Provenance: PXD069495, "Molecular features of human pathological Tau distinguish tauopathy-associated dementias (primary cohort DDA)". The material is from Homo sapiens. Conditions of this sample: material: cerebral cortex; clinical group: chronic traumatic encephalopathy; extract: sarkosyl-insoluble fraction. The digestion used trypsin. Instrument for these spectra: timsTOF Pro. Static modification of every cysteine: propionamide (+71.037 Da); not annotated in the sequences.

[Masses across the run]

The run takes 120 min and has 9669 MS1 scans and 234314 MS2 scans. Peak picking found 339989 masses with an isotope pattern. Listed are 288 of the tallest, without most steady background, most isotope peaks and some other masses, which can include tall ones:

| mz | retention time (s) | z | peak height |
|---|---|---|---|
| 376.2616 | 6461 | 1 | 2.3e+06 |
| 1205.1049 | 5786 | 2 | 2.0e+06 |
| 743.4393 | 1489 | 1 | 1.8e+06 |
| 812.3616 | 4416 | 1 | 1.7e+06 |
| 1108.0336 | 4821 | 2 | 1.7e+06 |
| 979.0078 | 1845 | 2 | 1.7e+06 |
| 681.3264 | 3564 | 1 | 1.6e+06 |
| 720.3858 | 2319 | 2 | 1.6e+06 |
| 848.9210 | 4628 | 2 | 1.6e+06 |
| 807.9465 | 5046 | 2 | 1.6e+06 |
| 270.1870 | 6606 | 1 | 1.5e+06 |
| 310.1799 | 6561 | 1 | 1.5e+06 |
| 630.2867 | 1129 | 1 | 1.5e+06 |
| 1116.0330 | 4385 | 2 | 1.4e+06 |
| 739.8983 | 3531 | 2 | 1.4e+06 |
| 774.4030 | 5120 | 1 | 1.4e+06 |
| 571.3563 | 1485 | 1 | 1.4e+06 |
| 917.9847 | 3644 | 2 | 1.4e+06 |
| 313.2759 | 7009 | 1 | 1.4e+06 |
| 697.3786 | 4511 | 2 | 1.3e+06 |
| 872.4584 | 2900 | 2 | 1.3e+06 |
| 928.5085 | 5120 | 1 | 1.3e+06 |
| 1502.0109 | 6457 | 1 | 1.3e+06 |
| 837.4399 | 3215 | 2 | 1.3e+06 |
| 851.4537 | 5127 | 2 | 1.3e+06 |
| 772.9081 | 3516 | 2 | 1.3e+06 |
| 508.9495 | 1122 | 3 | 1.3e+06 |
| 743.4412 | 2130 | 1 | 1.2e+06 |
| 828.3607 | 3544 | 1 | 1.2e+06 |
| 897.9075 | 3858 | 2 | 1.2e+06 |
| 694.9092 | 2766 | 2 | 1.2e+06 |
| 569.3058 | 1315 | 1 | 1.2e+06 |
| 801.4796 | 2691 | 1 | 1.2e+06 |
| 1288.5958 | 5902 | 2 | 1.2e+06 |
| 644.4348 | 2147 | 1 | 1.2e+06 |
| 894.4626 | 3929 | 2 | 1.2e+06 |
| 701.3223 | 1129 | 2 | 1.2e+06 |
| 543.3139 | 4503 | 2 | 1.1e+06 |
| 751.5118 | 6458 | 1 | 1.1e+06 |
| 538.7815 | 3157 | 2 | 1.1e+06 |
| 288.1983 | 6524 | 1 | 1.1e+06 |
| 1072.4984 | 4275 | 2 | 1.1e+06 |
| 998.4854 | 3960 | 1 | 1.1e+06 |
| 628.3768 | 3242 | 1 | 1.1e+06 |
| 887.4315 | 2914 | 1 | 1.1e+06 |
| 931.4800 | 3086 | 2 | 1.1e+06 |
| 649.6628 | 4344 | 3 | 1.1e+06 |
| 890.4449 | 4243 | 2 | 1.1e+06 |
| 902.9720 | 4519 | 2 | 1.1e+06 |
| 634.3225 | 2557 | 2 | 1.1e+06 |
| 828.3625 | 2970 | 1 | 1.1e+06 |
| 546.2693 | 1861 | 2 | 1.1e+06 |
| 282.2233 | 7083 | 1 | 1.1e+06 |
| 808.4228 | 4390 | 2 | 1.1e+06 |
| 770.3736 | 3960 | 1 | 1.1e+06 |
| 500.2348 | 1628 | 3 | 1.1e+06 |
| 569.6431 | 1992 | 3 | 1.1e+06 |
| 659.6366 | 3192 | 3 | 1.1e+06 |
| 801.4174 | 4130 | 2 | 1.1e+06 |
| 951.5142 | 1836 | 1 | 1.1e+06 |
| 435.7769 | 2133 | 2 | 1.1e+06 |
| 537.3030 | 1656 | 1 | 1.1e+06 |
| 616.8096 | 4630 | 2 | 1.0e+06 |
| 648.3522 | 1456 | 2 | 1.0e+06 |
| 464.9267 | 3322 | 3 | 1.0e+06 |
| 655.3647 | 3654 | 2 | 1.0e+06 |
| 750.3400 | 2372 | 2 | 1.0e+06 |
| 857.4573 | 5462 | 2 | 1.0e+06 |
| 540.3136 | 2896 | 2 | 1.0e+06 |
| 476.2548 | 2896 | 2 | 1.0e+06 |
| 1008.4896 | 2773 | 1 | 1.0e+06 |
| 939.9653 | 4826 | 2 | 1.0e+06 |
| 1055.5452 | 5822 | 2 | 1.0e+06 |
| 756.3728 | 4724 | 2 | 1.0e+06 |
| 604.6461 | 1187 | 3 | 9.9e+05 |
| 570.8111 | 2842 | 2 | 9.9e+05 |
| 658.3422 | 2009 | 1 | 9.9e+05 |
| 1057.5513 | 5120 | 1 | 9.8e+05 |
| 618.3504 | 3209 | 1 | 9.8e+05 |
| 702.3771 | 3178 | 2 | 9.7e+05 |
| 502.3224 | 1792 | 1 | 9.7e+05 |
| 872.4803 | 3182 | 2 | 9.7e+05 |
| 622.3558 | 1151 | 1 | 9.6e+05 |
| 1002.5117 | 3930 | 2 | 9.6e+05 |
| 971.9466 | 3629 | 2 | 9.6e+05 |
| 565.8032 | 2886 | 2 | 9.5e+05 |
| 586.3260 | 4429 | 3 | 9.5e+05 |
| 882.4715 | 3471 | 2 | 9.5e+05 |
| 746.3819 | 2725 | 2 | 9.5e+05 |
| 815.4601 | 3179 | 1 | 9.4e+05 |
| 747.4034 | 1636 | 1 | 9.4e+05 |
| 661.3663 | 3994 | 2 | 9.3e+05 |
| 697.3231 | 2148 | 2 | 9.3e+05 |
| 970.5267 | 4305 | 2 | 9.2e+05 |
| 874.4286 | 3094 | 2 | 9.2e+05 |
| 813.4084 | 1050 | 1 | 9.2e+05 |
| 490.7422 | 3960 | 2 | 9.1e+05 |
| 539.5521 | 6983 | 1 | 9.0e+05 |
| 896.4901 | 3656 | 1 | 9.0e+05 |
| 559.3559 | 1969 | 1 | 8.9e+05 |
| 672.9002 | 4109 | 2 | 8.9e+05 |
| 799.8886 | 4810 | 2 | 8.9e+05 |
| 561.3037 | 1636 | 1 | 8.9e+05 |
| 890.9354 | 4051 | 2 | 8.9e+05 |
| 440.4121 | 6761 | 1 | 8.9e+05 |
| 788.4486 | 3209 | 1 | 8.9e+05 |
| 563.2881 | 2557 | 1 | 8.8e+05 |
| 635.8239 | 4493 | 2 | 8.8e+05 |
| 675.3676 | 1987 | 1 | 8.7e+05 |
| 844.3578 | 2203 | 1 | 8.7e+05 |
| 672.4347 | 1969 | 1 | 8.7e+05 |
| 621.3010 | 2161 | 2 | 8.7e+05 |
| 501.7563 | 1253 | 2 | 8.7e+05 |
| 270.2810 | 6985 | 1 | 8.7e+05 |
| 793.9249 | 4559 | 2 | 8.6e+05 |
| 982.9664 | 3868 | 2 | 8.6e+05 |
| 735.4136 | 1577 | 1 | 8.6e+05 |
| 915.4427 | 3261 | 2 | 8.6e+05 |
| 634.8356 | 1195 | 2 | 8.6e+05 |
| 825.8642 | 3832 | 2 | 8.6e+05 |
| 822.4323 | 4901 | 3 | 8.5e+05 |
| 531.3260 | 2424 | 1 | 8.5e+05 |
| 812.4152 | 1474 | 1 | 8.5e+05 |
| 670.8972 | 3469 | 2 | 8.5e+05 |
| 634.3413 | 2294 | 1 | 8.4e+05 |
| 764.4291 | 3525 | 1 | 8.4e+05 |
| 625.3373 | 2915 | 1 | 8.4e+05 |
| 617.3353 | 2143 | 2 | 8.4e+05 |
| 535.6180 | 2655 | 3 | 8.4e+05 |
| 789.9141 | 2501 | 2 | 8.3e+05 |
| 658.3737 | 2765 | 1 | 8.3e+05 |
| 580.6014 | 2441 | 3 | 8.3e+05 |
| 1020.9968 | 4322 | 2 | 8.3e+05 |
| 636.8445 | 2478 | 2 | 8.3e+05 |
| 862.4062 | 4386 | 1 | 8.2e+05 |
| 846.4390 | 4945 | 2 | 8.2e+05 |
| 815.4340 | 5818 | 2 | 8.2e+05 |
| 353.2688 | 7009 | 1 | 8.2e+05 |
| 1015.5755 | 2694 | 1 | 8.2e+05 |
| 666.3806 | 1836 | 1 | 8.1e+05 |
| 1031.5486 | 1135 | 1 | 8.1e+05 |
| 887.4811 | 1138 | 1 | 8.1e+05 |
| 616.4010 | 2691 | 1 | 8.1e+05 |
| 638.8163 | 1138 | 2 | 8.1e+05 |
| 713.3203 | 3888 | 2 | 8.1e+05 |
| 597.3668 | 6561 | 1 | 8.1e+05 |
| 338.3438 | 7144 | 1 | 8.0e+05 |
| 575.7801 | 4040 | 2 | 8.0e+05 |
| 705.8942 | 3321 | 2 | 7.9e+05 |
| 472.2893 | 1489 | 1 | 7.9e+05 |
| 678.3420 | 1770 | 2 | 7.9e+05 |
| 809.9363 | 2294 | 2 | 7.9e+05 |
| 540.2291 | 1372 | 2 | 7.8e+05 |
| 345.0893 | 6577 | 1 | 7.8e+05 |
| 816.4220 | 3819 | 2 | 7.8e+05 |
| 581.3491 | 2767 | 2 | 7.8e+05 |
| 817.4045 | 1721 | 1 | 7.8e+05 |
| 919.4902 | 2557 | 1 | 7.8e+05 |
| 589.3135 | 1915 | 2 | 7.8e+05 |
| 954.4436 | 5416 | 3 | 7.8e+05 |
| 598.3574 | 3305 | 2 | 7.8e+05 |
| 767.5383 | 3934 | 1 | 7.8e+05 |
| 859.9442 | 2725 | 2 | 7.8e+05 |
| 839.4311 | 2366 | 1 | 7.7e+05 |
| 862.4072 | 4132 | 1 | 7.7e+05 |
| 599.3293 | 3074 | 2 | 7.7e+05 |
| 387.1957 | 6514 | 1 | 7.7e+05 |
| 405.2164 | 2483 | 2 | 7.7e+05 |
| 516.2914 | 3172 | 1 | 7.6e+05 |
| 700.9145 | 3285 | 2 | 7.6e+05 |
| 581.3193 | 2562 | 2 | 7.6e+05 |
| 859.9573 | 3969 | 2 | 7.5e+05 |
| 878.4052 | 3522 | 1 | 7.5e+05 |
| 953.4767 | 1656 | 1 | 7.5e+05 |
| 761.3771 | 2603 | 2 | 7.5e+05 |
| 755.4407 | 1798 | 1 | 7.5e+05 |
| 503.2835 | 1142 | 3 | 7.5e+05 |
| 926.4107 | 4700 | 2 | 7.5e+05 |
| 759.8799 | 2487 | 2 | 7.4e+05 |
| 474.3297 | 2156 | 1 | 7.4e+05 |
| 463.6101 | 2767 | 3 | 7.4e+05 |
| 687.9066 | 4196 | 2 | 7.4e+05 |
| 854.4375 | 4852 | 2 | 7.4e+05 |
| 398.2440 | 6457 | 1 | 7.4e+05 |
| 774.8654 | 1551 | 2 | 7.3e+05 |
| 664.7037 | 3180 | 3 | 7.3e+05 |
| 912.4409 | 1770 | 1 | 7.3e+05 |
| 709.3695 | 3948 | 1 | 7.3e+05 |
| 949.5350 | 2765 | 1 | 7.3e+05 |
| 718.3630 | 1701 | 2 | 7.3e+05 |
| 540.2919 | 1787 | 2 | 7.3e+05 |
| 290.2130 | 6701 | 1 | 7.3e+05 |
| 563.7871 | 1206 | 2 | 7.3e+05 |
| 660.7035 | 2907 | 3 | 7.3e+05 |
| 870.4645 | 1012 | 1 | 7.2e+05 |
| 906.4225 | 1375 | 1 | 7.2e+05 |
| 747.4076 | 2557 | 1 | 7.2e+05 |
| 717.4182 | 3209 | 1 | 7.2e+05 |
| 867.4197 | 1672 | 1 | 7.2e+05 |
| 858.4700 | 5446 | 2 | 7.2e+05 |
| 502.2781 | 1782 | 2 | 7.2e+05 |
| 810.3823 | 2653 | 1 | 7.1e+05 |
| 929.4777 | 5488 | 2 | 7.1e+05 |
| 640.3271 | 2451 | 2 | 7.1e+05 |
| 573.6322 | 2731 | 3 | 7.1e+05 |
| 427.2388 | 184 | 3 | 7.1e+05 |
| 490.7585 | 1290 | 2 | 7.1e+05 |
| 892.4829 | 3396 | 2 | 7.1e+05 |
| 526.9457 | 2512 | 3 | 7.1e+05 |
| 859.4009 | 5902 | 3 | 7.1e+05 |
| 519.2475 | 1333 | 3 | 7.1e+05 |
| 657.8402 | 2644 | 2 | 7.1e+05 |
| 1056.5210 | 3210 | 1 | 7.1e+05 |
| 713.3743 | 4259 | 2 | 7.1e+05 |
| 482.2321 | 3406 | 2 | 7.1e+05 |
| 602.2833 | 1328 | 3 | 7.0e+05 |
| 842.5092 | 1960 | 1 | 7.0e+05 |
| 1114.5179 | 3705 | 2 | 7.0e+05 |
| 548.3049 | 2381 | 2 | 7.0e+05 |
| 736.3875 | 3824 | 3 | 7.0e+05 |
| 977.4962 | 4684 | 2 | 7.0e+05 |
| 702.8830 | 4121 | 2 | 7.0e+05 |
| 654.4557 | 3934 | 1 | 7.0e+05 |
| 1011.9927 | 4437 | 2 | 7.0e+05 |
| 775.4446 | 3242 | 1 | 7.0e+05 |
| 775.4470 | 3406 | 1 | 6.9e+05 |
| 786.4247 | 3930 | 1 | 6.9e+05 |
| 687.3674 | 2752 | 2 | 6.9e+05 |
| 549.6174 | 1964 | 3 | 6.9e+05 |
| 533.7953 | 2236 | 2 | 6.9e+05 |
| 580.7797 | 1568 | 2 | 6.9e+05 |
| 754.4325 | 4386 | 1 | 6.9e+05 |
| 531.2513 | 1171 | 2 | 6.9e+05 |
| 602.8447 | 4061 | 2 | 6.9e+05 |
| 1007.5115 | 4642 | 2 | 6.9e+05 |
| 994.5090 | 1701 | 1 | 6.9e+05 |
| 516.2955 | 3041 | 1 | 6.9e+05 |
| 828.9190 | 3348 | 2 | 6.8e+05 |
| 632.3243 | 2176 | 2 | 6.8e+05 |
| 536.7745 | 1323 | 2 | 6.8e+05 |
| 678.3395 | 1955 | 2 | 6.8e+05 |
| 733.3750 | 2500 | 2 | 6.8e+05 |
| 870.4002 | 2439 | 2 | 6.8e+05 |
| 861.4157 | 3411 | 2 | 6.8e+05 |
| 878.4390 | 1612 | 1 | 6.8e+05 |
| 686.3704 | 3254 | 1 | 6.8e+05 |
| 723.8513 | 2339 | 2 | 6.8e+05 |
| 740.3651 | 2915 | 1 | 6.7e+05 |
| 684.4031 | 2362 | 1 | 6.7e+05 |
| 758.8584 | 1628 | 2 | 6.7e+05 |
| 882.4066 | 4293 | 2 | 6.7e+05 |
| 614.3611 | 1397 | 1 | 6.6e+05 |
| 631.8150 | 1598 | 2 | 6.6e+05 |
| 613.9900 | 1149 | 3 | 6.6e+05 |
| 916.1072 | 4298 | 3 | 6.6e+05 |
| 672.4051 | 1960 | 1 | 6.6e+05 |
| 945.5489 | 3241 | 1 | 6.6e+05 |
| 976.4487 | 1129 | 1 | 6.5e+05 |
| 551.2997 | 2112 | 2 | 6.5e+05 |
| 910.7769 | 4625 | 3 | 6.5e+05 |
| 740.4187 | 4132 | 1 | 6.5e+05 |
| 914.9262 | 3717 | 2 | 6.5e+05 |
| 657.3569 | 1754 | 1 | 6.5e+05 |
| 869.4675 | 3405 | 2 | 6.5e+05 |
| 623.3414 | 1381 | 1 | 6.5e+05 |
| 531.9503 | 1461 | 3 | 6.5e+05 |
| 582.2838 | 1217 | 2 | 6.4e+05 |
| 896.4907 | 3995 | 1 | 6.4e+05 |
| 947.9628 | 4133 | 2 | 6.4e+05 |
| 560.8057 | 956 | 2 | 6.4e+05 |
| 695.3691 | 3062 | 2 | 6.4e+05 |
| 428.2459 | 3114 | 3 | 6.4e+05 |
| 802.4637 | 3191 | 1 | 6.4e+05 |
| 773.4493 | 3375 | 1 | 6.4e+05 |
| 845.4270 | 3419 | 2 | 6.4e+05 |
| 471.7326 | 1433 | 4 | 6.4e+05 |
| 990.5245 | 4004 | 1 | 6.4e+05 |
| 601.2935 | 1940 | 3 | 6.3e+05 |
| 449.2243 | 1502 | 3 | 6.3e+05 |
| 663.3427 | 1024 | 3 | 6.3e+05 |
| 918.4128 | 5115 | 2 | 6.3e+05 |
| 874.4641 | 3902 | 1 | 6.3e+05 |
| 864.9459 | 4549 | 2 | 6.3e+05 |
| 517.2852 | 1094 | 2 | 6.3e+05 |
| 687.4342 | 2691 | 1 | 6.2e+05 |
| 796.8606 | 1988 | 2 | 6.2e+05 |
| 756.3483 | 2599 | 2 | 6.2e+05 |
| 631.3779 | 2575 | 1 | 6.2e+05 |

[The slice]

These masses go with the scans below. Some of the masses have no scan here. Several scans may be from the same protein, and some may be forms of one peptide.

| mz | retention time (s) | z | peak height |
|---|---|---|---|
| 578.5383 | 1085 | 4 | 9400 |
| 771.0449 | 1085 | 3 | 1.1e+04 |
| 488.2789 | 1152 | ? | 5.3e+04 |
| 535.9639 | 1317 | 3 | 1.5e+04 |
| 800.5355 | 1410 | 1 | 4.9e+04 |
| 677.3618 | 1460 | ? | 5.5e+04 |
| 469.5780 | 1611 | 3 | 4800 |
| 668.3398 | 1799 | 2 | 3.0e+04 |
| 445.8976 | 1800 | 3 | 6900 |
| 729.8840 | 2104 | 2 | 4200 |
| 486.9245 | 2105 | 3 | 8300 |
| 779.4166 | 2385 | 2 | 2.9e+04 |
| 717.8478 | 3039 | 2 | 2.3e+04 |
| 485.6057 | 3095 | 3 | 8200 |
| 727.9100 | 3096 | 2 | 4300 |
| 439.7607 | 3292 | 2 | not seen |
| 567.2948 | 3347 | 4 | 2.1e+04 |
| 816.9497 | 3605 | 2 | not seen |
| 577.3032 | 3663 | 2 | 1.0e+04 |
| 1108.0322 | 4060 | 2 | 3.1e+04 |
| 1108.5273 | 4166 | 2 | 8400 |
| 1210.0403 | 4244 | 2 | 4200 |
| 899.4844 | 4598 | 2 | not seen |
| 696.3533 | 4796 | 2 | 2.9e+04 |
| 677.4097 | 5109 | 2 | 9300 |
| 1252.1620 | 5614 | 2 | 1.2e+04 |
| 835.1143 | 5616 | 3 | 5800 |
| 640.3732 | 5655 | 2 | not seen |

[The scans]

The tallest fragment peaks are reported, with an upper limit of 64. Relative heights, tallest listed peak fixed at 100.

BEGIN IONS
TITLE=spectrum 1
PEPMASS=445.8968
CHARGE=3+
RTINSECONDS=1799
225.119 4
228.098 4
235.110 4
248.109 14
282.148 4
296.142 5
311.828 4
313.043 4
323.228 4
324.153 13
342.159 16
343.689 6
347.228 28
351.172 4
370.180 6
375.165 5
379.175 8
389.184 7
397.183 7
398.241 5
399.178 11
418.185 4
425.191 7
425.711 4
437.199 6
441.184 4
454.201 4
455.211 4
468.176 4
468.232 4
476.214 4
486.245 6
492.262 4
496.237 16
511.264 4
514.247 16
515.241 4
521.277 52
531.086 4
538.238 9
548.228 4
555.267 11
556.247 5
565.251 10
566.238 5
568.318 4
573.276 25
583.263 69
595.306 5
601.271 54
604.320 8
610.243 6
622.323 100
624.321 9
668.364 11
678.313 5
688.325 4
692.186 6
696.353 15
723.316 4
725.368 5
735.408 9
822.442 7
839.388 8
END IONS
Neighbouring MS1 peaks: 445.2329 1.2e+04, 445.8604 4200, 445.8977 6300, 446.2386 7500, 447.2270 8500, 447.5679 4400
Peptide: FGHTASITCLSK (0.99)
Fragment annotation:
342.159 b3
347.228 y3
389.184 int(ITC)
397.183 int(HTAS)
425.191 b4-18
486.245 a5
496.237 b5-18
514.247 b5
521.277 y4
573.276 a6
583.263 b6-18
601.271 b6
604.320 y5-18
622.323 y5
696.353 b7-18
735.408 y6
822.442 y7

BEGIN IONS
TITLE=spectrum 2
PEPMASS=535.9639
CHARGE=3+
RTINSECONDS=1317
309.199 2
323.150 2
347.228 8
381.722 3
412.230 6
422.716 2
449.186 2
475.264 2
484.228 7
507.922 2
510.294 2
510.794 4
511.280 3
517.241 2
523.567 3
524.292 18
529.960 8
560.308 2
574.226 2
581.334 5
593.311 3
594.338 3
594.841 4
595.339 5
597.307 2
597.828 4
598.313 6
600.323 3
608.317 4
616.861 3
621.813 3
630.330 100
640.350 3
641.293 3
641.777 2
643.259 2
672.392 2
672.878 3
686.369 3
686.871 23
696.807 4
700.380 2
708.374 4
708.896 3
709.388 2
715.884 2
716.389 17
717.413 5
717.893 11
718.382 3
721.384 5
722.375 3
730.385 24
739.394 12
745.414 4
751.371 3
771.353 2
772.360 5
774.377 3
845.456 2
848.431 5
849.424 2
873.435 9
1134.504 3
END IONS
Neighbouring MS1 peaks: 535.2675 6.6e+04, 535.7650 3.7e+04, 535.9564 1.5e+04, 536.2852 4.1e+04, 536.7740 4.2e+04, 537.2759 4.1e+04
Peptide: GPTRPPRPSTPDLSK (0.90)
Fragment annotation:
347.228 y3
381.722 b7^2
412.230 b4
524.292 b10^2
529.960 parent-18^3
597.828 y11^2
621.813 b12-17^2
630.330 b12^2
686.871 b13^2
717.893 y13-17^2
721.384 b14-18^2
730.385 b14^2
745.414 b7-17

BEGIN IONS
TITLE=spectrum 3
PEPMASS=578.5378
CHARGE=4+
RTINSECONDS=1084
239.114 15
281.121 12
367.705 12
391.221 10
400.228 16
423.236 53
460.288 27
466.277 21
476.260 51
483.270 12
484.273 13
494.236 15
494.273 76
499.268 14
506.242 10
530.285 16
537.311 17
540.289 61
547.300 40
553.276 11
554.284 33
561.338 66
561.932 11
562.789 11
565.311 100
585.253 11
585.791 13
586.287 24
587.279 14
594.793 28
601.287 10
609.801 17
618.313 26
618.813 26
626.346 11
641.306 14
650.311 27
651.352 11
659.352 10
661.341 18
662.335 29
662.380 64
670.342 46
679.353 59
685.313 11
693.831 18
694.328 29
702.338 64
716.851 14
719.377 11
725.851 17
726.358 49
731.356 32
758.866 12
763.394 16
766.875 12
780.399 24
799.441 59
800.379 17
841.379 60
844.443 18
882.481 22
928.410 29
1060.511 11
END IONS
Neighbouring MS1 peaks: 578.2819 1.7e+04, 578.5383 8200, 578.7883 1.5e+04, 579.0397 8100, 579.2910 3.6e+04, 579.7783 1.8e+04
Peptide: HTALAANTQSQQNM[+15.9949]HTTTLAR (0.99)
Fragment annotation:
239.114 b2
391.221 y7-18^2
400.228 y7^2
423.236 b4
460.288 y4
466.277 a5
476.260 b5-18
494.273 b5
537.311 a6
547.300 b6-18
553.276 b11-18^2
561.338 y5
565.311 b6
585.791 y10-18^2
586.287 y10-17^2
594.793 y10^2
650.311 y11-17^2
661.341 b7-18
662.380 y6
670.342 y12-64^2
679.353 b7
693.831 y12-17^2
694.328 y12-17^2 iso1
702.338 y12^2
780.399 b8
799.441 y7
882.481 y8-64
1060.511 y9
Looks chimeric with: GGLSDGEGPPGGR, 2+, precursor 578.28. Ions: y5 483.270, y6 540.289, y8 726.358, y9 841.379, y10 928.410

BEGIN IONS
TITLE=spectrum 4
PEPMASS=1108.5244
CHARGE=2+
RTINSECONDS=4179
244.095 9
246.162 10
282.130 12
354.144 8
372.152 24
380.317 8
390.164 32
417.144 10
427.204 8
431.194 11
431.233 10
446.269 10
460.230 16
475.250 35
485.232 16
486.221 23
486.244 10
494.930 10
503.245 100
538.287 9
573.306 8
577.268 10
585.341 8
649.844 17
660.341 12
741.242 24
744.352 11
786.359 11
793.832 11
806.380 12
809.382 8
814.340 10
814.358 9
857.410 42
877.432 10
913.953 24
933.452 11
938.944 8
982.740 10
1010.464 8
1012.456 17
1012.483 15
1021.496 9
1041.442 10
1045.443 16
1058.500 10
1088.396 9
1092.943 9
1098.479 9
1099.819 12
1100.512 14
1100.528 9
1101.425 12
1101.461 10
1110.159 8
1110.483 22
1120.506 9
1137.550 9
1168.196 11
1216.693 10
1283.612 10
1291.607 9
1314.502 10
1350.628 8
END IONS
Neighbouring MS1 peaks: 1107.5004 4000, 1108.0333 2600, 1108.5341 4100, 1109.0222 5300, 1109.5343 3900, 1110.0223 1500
Peptide: SSSQIPEGFGLTSGGSN[+0.9840]YSLAR (0.75)
Fragment annotation:
244.095 b3-18
372.152 b4-18
390.164 b4
431.194 int(PEGF)
446.269 y4
475.250 a5
485.232 b5-18
486.221 b5-17
503.245 b5
744.352 y15^2
786.359 b8
857.410 y17^2
913.953 y18^2
1012.456 y10
1012.483 y20-18^2
1021.496 y20^2
1283.612 y13
1291.607 b13

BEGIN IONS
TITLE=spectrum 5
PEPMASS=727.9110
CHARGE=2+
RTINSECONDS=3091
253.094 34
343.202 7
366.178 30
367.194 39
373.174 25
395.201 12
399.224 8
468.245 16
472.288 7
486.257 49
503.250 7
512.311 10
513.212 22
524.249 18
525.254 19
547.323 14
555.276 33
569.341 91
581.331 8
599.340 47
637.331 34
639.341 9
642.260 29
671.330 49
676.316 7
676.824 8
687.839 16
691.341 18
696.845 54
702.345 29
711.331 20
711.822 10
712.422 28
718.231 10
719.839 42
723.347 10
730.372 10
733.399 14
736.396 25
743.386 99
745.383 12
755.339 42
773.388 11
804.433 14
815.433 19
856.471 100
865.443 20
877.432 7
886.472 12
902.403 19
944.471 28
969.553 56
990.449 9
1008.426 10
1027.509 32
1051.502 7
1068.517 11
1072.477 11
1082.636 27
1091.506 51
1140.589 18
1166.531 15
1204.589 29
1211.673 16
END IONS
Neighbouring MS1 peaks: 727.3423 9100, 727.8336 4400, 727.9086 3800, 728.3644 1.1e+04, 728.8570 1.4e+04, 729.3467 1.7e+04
Peptide: DKELLICPPVTR (0.99)
Fragment annotation:
373.174 b3
468.245 b4-18
472.288 y4
486.257 b4
569.341 y5
581.331 b5-18
599.340 b5
712.422 b6
743.386 y6
856.471 y7
886.472 b7
969.553 y8
1082.636 y9
1211.673 y10
Looks chimeric with: DHIM[+15.9949]EIFSTYGK, 2+, precursor 728.84. Ions: b2 253.094, b3 366.178, b4 513.212, y5 555.276, y6 702.345, b6 755.339, y7 815.433, b7 902.403, y8 944.471, y9 1091.506, y10 1204.589

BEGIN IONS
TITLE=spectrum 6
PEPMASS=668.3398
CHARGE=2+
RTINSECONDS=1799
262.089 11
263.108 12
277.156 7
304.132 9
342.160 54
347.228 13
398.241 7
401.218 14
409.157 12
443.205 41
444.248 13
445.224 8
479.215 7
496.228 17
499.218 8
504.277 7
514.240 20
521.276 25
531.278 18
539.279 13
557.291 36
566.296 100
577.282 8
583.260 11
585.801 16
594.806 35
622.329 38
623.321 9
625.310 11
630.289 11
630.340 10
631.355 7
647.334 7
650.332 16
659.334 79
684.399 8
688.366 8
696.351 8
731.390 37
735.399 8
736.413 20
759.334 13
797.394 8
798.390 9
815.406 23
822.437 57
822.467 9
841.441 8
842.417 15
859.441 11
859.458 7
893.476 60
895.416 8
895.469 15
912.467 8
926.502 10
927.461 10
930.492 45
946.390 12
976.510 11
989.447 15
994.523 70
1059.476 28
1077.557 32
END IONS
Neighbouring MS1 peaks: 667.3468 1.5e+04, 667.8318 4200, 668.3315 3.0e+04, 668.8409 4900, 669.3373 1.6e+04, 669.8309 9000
Same neutral mass as scan 1, in a different charge state and at about the same time. Recurring here: scan 1's b3, b5, y3, y4, y5, y6 and y7.
Peptide: FGHTASITCLSK (0.99)
Fragment annotation:
342.160 b3
347.228 y3
443.205 b4
496.228 b5-18
514.240 b5
521.276 y4
557.291 y10-18^2
566.296 y10^2
583.260 b6-18
585.801 y11-18^2
594.806 y11^2
622.329 y5
659.334 parent-18^2
696.351 b7-18
735.399 y6
797.394 b8-18
815.406 b8
822.437 y7
893.476 y8
976.510 y9-18
989.447 b9
994.523 y9

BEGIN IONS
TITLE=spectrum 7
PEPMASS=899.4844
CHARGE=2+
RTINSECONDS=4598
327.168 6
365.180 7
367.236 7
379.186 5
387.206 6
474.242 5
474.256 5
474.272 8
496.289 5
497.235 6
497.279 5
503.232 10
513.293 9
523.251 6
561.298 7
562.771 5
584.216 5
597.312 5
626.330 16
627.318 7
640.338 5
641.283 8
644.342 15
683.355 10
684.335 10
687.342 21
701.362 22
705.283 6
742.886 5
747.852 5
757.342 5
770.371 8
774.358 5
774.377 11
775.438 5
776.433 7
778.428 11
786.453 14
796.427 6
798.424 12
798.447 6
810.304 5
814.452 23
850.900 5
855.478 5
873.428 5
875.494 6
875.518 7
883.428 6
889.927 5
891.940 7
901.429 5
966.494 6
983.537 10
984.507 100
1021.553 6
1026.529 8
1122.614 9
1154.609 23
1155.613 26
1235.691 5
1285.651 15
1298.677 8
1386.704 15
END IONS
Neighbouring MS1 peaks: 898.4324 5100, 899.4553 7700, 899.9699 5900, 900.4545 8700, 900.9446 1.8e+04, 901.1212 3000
Peptide: LANITMGLPLSPAADSAR (0.90)
Fragment annotation:
327.168 int(SPAA)
513.293 b5
626.330 b6-18
627.318 b6-17
644.342 b6
683.355 b7-18
684.335 b7-17
687.342 y7
701.362 b7
757.342 y8-17
774.377 y8
786.453 a8
796.427 b8-18
798.424 y16-18^2
814.452 b8
966.494 y10-18
984.507 y10
1154.609 y12
1155.613 y12 iso1
1285.651 y13
1386.704 y14

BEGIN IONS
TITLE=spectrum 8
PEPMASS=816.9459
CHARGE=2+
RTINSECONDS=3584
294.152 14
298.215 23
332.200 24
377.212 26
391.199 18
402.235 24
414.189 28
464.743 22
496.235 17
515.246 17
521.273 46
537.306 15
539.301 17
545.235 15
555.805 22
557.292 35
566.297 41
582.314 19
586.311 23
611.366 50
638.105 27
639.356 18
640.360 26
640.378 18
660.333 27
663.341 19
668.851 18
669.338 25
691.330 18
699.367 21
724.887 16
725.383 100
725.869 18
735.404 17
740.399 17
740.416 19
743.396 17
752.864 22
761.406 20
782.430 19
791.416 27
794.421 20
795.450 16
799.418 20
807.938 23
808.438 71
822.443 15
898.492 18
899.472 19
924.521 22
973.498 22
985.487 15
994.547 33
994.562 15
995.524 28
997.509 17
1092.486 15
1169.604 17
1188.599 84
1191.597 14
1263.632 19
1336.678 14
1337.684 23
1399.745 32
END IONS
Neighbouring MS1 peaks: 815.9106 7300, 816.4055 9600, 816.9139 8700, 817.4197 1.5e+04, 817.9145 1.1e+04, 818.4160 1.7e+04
Against scan 1, the neutral mass is about 297.21 Da heavier. Recurring here: scan 1's y4, y6 and y7. Moved by the same mass: that scan's b3 to 639.356 (b6 here), b6 to 898.492 (b9 here).
Peptide: ALLFGHTASITCLSK (0.99)
Fragment annotation:
298.215 b3
521.273 y4
557.292 y10-18^2
566.297 y10^2
611.366 a6
639.356 b6
724.887 y13^2
735.404 y6
740.416 b7
807.938 parent-18^2
808.438 parent-17^2
822.443 y7
898.492 b9
1188.599 y11
1399.745 b13

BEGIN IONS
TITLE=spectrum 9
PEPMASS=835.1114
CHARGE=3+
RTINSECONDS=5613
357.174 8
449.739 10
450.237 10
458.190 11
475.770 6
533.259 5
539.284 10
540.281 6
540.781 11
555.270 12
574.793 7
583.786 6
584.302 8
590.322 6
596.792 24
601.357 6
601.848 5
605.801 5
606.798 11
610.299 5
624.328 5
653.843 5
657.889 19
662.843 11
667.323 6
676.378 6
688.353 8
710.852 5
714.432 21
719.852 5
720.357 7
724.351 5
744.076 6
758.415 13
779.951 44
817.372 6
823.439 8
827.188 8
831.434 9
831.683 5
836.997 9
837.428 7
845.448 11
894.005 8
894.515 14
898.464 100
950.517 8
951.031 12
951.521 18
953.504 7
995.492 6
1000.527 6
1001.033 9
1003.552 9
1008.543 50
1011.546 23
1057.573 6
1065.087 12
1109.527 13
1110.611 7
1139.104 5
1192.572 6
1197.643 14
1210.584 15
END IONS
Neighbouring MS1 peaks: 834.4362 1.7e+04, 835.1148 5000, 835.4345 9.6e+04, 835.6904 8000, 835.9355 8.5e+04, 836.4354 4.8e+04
Peptide: LNPCPAGIIDQLSVIPNSNEPLK (0.90)
Fragment annotation:
357.174 int(IDQ)
449.739 y8^2
450.237 y8^2 iso1
590.322 y11-18^2
610.299 int(PCPAGI)
667.323 b6
724.351 b7
837.428 b8
898.464 y8
950.517 b9
1011.546 y9
1110.611 y10
1197.643 y11

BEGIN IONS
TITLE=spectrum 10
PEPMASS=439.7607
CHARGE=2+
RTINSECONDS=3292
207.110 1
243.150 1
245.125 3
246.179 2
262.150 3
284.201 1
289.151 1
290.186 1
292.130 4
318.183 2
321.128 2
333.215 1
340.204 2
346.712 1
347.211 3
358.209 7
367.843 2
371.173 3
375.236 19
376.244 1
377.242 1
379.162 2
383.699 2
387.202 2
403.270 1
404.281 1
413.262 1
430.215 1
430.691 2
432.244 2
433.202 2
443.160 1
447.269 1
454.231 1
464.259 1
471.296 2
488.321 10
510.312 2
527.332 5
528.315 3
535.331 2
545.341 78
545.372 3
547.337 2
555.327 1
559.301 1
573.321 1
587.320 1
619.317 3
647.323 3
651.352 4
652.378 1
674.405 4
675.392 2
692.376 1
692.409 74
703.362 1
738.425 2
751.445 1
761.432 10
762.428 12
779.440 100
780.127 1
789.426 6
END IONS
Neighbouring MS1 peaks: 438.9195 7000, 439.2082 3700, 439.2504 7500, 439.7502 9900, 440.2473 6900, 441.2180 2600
Peptide: VSFGLLSR (0.99)
Fragment annotation:
245.125 y2-17
262.150 y2
292.130 int(SFG)
318.183 int(FGL)
346.712 y6^2
358.209 y3-17
375.236 y3
471.296 y4-17
488.321 y4
527.332 y5-18
528.315 y5-17
545.341 y5
674.405 y6-18
675.392 y6-17
692.409 y6
761.432 y7-18
779.440 y7

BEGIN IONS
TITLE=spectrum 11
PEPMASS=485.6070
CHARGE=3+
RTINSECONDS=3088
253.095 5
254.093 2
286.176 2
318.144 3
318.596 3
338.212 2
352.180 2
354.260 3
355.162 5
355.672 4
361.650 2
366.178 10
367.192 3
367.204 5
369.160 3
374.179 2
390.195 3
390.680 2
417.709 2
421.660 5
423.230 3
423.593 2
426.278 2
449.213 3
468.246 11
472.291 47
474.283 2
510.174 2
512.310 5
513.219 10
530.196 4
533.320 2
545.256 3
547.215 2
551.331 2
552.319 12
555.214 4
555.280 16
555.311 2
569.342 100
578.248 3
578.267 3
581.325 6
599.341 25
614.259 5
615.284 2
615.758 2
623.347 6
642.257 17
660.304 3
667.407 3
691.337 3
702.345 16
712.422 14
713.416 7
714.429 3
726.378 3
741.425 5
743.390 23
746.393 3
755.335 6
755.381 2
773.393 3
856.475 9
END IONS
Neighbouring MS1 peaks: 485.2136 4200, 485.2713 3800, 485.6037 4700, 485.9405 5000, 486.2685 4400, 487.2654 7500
Same neutral mass as scan 5, in a different charge state and at about the same time. Shared peaks include that scan's b5, b6, y4, y5, y6 and y7.
Peptide: DKELLICPPVTR (0.90)
Fragment annotation:
355.162 b3-18
369.160 int(CPP)
468.246 b4-18
472.291 y4
551.331 y5-18
552.319 y5-17
569.342 y5
581.325 b5-18
599.341 b5
712.422 b6
743.390 y6
856.475 y7
Looks chimeric with: DHIM[+15.9949]EIFSTYGK, 3+, precursor 486.23. Ions: b2 253.095, b3 366.178, y5 555.280, b5 642.257, y6 702.345

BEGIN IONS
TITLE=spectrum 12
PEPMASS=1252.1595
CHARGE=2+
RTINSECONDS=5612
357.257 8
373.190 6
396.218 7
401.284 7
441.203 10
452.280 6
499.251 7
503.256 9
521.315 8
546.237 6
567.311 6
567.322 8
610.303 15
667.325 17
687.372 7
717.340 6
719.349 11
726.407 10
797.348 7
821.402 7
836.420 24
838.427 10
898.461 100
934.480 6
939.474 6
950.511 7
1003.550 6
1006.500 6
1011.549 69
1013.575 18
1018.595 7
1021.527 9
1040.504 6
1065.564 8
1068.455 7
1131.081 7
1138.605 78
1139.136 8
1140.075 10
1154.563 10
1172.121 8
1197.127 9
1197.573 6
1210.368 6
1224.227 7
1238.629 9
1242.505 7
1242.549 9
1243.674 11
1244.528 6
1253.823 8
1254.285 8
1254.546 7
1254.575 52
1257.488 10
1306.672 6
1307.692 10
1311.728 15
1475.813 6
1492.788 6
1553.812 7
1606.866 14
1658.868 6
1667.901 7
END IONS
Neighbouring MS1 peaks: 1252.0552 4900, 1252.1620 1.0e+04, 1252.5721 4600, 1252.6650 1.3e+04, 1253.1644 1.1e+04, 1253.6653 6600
The same neutral mass as scan 9, in a different charge state and at about the same time. Recurring here: scan 9's b6, b9, y8 and y9.
Peptide: LNPCPAGIIDQLSVIPNSNEPLK (0.90)
Fragment annotation:
567.311 int(PAGIID)
610.303 int(PCPAGI)
667.325 b6
687.372 y6
898.461 y8
950.511 b9
1011.549 y9
1138.605 y21^2
1243.674 parent-17^2
1306.672 b12
1492.788 b14
1553.812 y14

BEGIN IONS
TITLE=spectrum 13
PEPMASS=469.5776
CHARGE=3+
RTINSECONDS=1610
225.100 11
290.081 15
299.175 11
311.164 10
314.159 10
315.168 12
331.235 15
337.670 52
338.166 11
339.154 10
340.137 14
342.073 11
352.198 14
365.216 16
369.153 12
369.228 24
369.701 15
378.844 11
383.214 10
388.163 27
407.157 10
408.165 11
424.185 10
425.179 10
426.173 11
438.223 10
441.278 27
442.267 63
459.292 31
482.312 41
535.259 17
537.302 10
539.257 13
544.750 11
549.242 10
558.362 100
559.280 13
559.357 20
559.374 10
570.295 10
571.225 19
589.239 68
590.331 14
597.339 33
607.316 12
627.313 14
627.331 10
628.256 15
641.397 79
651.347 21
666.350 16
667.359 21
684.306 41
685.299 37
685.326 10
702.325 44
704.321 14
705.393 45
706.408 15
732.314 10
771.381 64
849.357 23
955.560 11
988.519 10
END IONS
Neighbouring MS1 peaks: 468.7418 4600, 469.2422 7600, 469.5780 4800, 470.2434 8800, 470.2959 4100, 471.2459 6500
Peptide: YSHNSLM[+15.9949]VQAIK (0.99)
Fragment annotation:
299.175 int(VQA)
315.168 int(NSL)
331.235 y3
388.163 b3
425.179 b7^2
426.173 int(SHNS)
442.267 y4-17
459.292 y4
558.362 y5
570.295 y10-17^2
571.225 b5-18
589.239 b5
641.397 y6-64
684.306 b6-18
685.299 b6-17
702.325 b6
705.393 y6
849.357 b7
955.560 y9-64

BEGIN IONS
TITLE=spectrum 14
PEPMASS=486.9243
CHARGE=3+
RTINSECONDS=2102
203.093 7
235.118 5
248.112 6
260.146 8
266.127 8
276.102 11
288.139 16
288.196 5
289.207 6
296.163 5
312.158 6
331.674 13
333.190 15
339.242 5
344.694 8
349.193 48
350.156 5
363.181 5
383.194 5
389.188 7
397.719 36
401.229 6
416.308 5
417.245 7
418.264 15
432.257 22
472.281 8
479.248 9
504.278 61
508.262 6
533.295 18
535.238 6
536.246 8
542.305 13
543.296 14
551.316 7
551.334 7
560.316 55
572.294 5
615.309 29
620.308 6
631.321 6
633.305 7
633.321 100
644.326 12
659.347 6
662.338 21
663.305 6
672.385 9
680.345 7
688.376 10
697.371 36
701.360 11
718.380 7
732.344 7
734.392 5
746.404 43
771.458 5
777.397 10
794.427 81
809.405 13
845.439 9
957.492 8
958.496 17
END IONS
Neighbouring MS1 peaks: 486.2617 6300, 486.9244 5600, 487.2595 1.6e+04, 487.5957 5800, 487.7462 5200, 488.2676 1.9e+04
Peptide: TCLLYPHQVSAR (0.99)
Fragment annotation:
276.102 b2
333.190 y3
349.193 y6^2
363.181 int(PHQ)
389.188 b3
397.719 y7^2
432.257 y4
479.248 y8^2
542.305 y5-18
543.296 y5-17
560.316 y5
680.345 y6-17
697.371 y6
777.397 y7-17
794.427 y7
957.492 y8

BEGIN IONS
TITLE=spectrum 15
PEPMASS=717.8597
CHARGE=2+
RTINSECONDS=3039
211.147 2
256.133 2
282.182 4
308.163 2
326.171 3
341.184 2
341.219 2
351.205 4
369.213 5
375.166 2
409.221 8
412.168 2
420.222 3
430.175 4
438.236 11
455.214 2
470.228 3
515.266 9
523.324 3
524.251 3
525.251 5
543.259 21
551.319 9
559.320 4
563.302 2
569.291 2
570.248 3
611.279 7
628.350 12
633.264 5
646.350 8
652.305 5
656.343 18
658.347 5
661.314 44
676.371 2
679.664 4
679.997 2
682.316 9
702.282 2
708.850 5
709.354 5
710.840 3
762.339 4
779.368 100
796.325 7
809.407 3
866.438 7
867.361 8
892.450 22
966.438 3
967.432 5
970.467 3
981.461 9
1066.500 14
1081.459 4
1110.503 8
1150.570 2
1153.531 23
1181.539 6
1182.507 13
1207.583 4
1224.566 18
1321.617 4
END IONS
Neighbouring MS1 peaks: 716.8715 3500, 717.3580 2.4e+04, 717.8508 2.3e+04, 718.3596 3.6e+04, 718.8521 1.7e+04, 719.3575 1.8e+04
Peptide: LPASCLPASDSFR (0.99)
Fragment annotation:
211.147 b2
282.182 b3
341.219 a4
351.205 b4-18
369.213 b4
409.221 y3
430.175 int(PASC)
515.266 a5
524.251 y4
525.251 b5-18
543.259 b5
611.279 y5
628.350 a6
652.305 y12-18^2
656.343 b6
661.314 y12^2
682.316 y6
708.850 parent-18^2
709.354 parent-18^2 iso1
762.339 y7-17
779.368 y7
892.450 y8
1066.500 y9
1153.531 y10
1224.566 y11
1321.617 y12

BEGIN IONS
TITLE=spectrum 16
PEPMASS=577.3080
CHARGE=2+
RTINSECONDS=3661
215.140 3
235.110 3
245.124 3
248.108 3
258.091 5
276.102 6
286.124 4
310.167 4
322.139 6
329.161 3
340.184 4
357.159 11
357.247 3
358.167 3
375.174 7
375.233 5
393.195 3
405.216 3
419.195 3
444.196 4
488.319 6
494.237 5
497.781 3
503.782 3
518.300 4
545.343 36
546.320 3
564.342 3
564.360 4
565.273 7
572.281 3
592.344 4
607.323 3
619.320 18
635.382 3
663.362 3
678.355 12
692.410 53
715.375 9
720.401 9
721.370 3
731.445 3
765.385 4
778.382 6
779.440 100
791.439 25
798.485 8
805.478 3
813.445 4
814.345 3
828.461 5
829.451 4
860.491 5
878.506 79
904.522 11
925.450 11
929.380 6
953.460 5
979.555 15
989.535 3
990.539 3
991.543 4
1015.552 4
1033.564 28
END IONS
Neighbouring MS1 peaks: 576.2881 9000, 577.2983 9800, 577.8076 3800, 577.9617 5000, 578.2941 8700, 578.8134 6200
Relative to scan 10, this peptide measures about 275.09 Da heavier. Shared peaks include that scan's y3, y4, y5, y6 and y7.
Peptide: CTVSFGLLSR (0.99)
Fragment annotation:
245.124 y2-17
248.108 a2
258.091 b2-18
276.102 b2
357.159 b3-18
375.174 b3
375.233 y3
405.216 int(SFGL)
444.196 b4-18
488.319 y4
545.343 y5
692.410 y6
779.440 y7
860.491 y8-18
878.506 y8
979.555 y9

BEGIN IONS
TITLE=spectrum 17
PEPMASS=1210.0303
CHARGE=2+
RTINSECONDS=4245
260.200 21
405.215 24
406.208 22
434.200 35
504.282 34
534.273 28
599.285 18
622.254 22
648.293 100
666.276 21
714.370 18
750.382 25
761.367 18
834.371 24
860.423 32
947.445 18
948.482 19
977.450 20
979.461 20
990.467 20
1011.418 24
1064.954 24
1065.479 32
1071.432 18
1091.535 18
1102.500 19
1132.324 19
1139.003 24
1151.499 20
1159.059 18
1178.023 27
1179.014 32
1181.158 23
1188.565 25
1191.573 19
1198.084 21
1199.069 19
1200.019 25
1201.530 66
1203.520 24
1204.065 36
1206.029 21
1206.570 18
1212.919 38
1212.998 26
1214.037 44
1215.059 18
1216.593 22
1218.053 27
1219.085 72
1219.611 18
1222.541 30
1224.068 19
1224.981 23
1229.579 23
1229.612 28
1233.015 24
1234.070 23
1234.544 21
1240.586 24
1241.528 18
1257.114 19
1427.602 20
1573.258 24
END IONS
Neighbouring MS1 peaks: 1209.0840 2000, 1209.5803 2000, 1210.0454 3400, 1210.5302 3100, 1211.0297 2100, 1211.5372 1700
Peptide: QYIVSASESGEM[+15.9949]CLWDVSDGR (0.90)
Fragment annotation:
405.215 b3
434.200 y4
504.282 b4
648.293 y6
834.371 y7
860.423 b8-18
947.445 y8
1151.499 b11
1178.023 parent-64^2
1201.530 parent-17^2

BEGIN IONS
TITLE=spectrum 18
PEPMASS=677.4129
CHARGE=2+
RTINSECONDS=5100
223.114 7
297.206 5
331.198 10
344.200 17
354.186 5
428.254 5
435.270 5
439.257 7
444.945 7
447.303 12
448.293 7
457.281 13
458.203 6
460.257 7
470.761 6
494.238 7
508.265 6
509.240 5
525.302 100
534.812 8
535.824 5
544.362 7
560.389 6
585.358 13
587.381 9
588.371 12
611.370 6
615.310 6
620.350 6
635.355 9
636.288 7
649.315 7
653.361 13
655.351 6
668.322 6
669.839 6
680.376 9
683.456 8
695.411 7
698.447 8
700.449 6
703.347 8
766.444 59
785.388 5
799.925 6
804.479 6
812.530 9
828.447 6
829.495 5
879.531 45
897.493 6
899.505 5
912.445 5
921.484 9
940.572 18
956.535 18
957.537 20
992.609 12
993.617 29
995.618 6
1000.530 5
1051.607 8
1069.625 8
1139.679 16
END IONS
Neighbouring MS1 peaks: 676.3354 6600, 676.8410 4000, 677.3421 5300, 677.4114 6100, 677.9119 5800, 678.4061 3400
Peptide: LTFLLLQPPSPK (0.99)
Fragment annotation:
331.198 y3
344.200 b3-18
428.254 y4
457.281 b4-18
525.302 y5
588.371 b5
635.355 y6-18
653.361 y6
683.456 b6-18
766.444 y7
879.531 y8
992.609 y9
1139.679 y10

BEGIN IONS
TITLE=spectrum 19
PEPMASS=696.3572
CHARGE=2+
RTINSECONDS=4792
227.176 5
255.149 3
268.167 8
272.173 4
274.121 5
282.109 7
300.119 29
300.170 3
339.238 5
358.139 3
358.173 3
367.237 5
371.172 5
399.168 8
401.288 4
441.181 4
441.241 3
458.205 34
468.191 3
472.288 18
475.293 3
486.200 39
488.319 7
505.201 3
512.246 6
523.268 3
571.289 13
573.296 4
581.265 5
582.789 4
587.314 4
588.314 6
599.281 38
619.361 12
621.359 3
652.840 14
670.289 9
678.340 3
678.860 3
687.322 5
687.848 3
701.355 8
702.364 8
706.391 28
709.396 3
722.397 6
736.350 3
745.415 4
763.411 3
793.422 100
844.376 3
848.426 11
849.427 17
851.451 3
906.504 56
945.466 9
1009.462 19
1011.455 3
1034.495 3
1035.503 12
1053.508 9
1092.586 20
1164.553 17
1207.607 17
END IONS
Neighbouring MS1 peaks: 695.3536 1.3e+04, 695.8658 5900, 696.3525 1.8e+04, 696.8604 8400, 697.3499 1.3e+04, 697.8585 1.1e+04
Peptide: SPDWISSMSIIR (0.99)
Fragment annotation:
227.176 int(II)
272.173 int(WI-28)
282.109 b3-18
300.119 b3
300.170 int(WI)
399.168 int(PDW)
401.288 y3
458.205 a4
468.191 b4-18
486.200 b4
488.319 y4
512.246 int(PDWI)
571.289 a5
581.265 b5-18
599.281 b5
619.361 y5
652.840 y11^2
687.848 parent-17^2
706.391 y6
793.422 y7
906.504 y8
1092.586 y9
1207.607 y10

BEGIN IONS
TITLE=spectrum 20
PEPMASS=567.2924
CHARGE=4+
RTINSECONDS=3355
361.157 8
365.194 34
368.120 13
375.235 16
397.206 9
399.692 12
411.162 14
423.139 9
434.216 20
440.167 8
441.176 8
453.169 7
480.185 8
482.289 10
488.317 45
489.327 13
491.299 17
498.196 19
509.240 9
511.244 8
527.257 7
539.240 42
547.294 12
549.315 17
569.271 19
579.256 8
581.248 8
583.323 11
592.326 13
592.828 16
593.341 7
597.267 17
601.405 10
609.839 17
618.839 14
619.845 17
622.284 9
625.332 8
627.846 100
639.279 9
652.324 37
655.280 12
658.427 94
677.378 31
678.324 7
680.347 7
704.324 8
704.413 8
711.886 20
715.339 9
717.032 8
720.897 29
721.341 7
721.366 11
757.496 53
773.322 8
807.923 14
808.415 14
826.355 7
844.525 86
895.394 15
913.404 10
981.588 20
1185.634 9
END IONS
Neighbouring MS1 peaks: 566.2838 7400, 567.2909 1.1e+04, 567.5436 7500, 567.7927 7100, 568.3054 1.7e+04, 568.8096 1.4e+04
Peptide: VQHCICSVASDHSVGLLSLR (0.99)
Fragment annotation:
361.157 int(CSV)
365.194 b3
375.235 y3
411.162 int(ASDH)
482.289 y9-18^2
488.317 y4
491.299 y9^2
511.244 a4
539.240 b4
583.323 y11-18^2
592.326 y11^2
592.828 y11^2 iso1
601.405 y5
618.839 y12-18^2
627.846 y12^2
652.324 b5
658.427 y6
677.378 y13^2
680.347 y18^3
711.886 y14-18^2
720.897 y14^2
757.496 y7
807.923 y15^2
844.525 y8
895.394 b7-18
913.404 b7
981.588 y9

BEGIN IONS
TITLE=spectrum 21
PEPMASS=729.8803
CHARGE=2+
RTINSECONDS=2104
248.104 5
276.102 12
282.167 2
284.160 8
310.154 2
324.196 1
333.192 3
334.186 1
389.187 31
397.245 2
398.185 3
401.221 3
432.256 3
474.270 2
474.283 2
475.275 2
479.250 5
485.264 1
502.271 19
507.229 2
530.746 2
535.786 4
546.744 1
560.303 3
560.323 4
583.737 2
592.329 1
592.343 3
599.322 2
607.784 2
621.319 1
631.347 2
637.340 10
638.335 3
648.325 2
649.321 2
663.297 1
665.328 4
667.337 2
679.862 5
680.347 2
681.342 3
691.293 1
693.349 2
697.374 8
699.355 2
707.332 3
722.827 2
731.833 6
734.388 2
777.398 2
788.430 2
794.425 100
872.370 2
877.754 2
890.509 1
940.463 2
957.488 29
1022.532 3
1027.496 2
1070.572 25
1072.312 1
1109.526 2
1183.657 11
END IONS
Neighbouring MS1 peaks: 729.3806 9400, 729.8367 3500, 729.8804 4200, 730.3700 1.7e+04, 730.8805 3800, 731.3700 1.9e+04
Same neutral mass as scan 14, at another charge and at about the same time. The peaks in common include scan 14's b3, y3, y4, y5, y6, y7, y8 and y8^2.
Peptide: TCLLYPHQVSAR (0.99)
Fragment annotation:
248.104 a2
276.102 b2
333.192 y3
389.187 b3
398.185 int(YPH)
401.221 int(CLL)
432.256 y4
479.250 y8^2
502.271 b4
535.786 y9^2
560.323 y5
592.329 y10^2
637.340 a5
665.328 b5
680.347 y6-17
697.374 y6
777.398 y7-17
794.425 y7
940.463 y8-17
957.488 y8
1027.496 b8
1070.572 y9
1109.526 b9-17
1183.657 y10

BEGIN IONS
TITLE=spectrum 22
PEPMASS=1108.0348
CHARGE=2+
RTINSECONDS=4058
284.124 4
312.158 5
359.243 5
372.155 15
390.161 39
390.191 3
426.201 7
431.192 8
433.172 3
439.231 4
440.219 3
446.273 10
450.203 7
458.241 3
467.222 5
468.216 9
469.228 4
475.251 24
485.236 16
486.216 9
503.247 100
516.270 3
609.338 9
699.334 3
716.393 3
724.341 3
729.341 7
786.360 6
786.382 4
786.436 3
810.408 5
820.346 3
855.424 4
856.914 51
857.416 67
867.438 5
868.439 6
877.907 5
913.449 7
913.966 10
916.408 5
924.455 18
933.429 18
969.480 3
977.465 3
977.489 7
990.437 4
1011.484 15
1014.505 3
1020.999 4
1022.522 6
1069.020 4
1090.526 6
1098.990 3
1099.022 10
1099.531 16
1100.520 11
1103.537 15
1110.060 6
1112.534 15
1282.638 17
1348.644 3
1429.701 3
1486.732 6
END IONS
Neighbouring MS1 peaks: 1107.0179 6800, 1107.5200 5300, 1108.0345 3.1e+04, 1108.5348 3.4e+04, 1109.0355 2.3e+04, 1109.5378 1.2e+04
Peptide: SSSQIPEGFGLTSGGSNYSLAR (0.99)
Fragment annotation:
284.124 int(PEG)
359.243 y3
372.155 b4-18
390.161 b4
431.192 int(PEGF)
446.273 y4
475.251 a5
485.236 b5-18
486.216 b5-17
503.247 b5
609.338 y5
729.341 b7
786.360 b8
810.408 y7
856.914 y17^2
857.416 y17^2 iso1
867.438 y8
913.449 y18^2
916.408 b9-17
924.455 y9
933.429 b9
977.489 y19^2
990.437 b10
1011.484 y10
1020.999 y20^2
1099.022 parent-18^2
1099.531 parent-17^2
1103.537 b11
1112.534 y11
1282.638 y13
1348.644 b14
1429.701 y14
1486.732 y15

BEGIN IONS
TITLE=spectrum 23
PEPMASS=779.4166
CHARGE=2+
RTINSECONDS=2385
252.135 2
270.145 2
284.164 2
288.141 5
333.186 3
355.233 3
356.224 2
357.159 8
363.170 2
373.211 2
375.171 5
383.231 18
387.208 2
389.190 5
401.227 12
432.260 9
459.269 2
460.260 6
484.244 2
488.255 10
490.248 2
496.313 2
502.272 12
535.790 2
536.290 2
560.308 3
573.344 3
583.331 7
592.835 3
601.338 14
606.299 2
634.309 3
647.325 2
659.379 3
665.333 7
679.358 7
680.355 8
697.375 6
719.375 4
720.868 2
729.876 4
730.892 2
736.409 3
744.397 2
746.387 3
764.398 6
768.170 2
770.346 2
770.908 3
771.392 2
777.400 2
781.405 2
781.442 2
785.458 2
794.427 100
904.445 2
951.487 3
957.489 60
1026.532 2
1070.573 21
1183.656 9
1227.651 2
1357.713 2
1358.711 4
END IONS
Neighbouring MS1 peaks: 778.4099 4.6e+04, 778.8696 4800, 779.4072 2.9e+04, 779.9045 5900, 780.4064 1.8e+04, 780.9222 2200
Compared with scan 14, this peptide measures about 99.07 Da heavier. Shared peaks include that scan's y3, y4, y5, y6, y7 and y8. Shifted by that mass: that scan's b2 to 375.171 (b3 here), b3 to 488.255 (b4 here).
Peptide: VTCLLYPHQVSAR (0.99)
Fragment annotation:
333.186 y3
357.159 b3-18
375.171 b3
432.260 y4
460.260 a4
488.255 b4
502.272 int(TCLL)
535.790 y9^2
536.290 y9^2 iso1
560.308 y5
573.344 a5
583.331 b5-18
601.338 b5
679.358 y11^2
680.355 y6-17
697.375 y6
720.868 y12-18^2
729.876 y12^2
736.409 a6
746.387 b6-18
764.398 b6
770.908 parent-17^2
777.400 y7-17
794.427 y7
957.489 y8
1070.573 y9
1183.656 y10
1357.713 y11
1358.711 y11 iso1

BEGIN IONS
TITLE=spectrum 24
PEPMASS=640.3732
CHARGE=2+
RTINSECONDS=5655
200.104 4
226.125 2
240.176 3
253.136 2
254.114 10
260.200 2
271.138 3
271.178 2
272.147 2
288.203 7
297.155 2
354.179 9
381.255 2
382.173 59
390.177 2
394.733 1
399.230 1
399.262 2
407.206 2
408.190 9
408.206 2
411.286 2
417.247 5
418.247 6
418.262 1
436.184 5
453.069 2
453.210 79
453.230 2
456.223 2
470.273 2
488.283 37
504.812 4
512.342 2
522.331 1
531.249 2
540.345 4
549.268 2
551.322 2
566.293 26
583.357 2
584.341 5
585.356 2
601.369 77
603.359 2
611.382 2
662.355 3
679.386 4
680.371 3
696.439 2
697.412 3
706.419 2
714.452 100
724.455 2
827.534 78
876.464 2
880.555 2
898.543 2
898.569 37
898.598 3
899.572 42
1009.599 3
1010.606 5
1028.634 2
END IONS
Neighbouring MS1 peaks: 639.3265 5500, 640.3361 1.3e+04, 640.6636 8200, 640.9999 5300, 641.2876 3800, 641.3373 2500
Peptide: [-18.0106]-EAAQALLLAELR (0.75)
Fragment annotation:
200.104 int(AQ)
254.114 b3
271.178 y2-17
288.203 y2
354.179 a4
382.173 b4
417.247 y3
436.184 b5-17
453.210 b5
470.273 y4-18
488.283 y4
504.812 y9-18^2
549.268 b6-17
566.293 b6
583.357 y5-18
584.341 y5-17
601.369 y5
662.355 b7-17
679.386 b7
696.439 y6-18
714.452 y6
827.534 y7
880.555 y8-18
898.569 y8
899.572 y8 iso1
1009.599 y9-17

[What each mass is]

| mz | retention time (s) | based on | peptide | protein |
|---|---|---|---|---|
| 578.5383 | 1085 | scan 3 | HTALAANTQSQQNM[+15.9949]HTTTLAR | WDR7 |
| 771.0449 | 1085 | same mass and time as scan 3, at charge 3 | HTALAANTQSQQNM[+15.9949]HTTTLAR | WDR7 |
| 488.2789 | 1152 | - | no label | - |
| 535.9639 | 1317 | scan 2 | GPTRPPRPSTPDLSK | WDR7 |
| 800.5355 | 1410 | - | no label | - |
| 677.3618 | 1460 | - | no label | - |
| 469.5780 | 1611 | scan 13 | YSHNSLM[+15.9949]VQAIK | WDR7 |
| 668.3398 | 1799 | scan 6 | FGHTASITCLSK | WDR7 |
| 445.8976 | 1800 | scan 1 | FGHTASITCLSK | WDR7 |
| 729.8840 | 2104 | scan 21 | TCLLYPHQVSAR | WDR7 |
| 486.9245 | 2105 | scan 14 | TCLLYPHQVSAR | WDR7 |
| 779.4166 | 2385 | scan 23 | VTCLLYPHQVSAR | WDR7 |
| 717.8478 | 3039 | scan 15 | LPASCLPASDSFR | WDR7 |
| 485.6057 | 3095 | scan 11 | DKELLICPPVTR | WDR7 |
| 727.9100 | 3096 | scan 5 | DKELLICPPVTR | WDR7 |
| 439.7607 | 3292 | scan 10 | VSFGLLSR | WDR7 |
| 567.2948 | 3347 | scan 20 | VQHCICSVASDHSVGLLSLR | WDR7 |
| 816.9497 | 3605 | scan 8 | ALLFGHTASITCLSK | WDR7 |
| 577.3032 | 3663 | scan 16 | CTVSFGLLSR | WDR7 |
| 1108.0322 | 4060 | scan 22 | SSSQIPEGFGLTSGGSNYSLAR | WDR7 |
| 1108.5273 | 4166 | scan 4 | SSSQIPEGFGLTSGGSN[+0.9840]YSLAR (uncertain) | WDR7, if the peptide is right |
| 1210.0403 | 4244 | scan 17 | QYIVSASESGEM[+15.9949]CLWDVSDGR | WDR7 |
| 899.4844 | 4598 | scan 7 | LANITMGLPLSPAADSAR | WDR7 |
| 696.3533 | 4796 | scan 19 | SPDWISSMSIIR | WDR7 |
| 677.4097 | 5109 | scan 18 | LTFLLLQPPSPK | WDR7 |
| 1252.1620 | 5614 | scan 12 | LNPCPAGIIDQLSVIPNSNEPLK | WDR7 |
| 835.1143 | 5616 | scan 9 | LNPCPAGIIDQLSVIPNSNEPLK | WDR7 |
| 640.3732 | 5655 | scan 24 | [-18.0106]-EAAQALLLAELR (uncertain) | WDR7, if the peptide is right |

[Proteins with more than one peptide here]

- Scans 1, 2, 3, 5, 6, 7, 8, 9, 10, 11, 12, 13, 14, 15, 16, 17, 18, 19, 20, 21, 22 and 23: 18 peptides of WD repeat-containing protein 7 (WDR7, Q9Y4E6). These scans cover residues 58-72, 80-100, 157-168, 285-297, 320-331, 386-408, 467-479, 529-548, 669-680, 831-840, 917-931, 1152-1173, 1179-1190, 1236-1253 and 1281-1301 of its 1490 residues. Scans 4 and 24 may belong here too.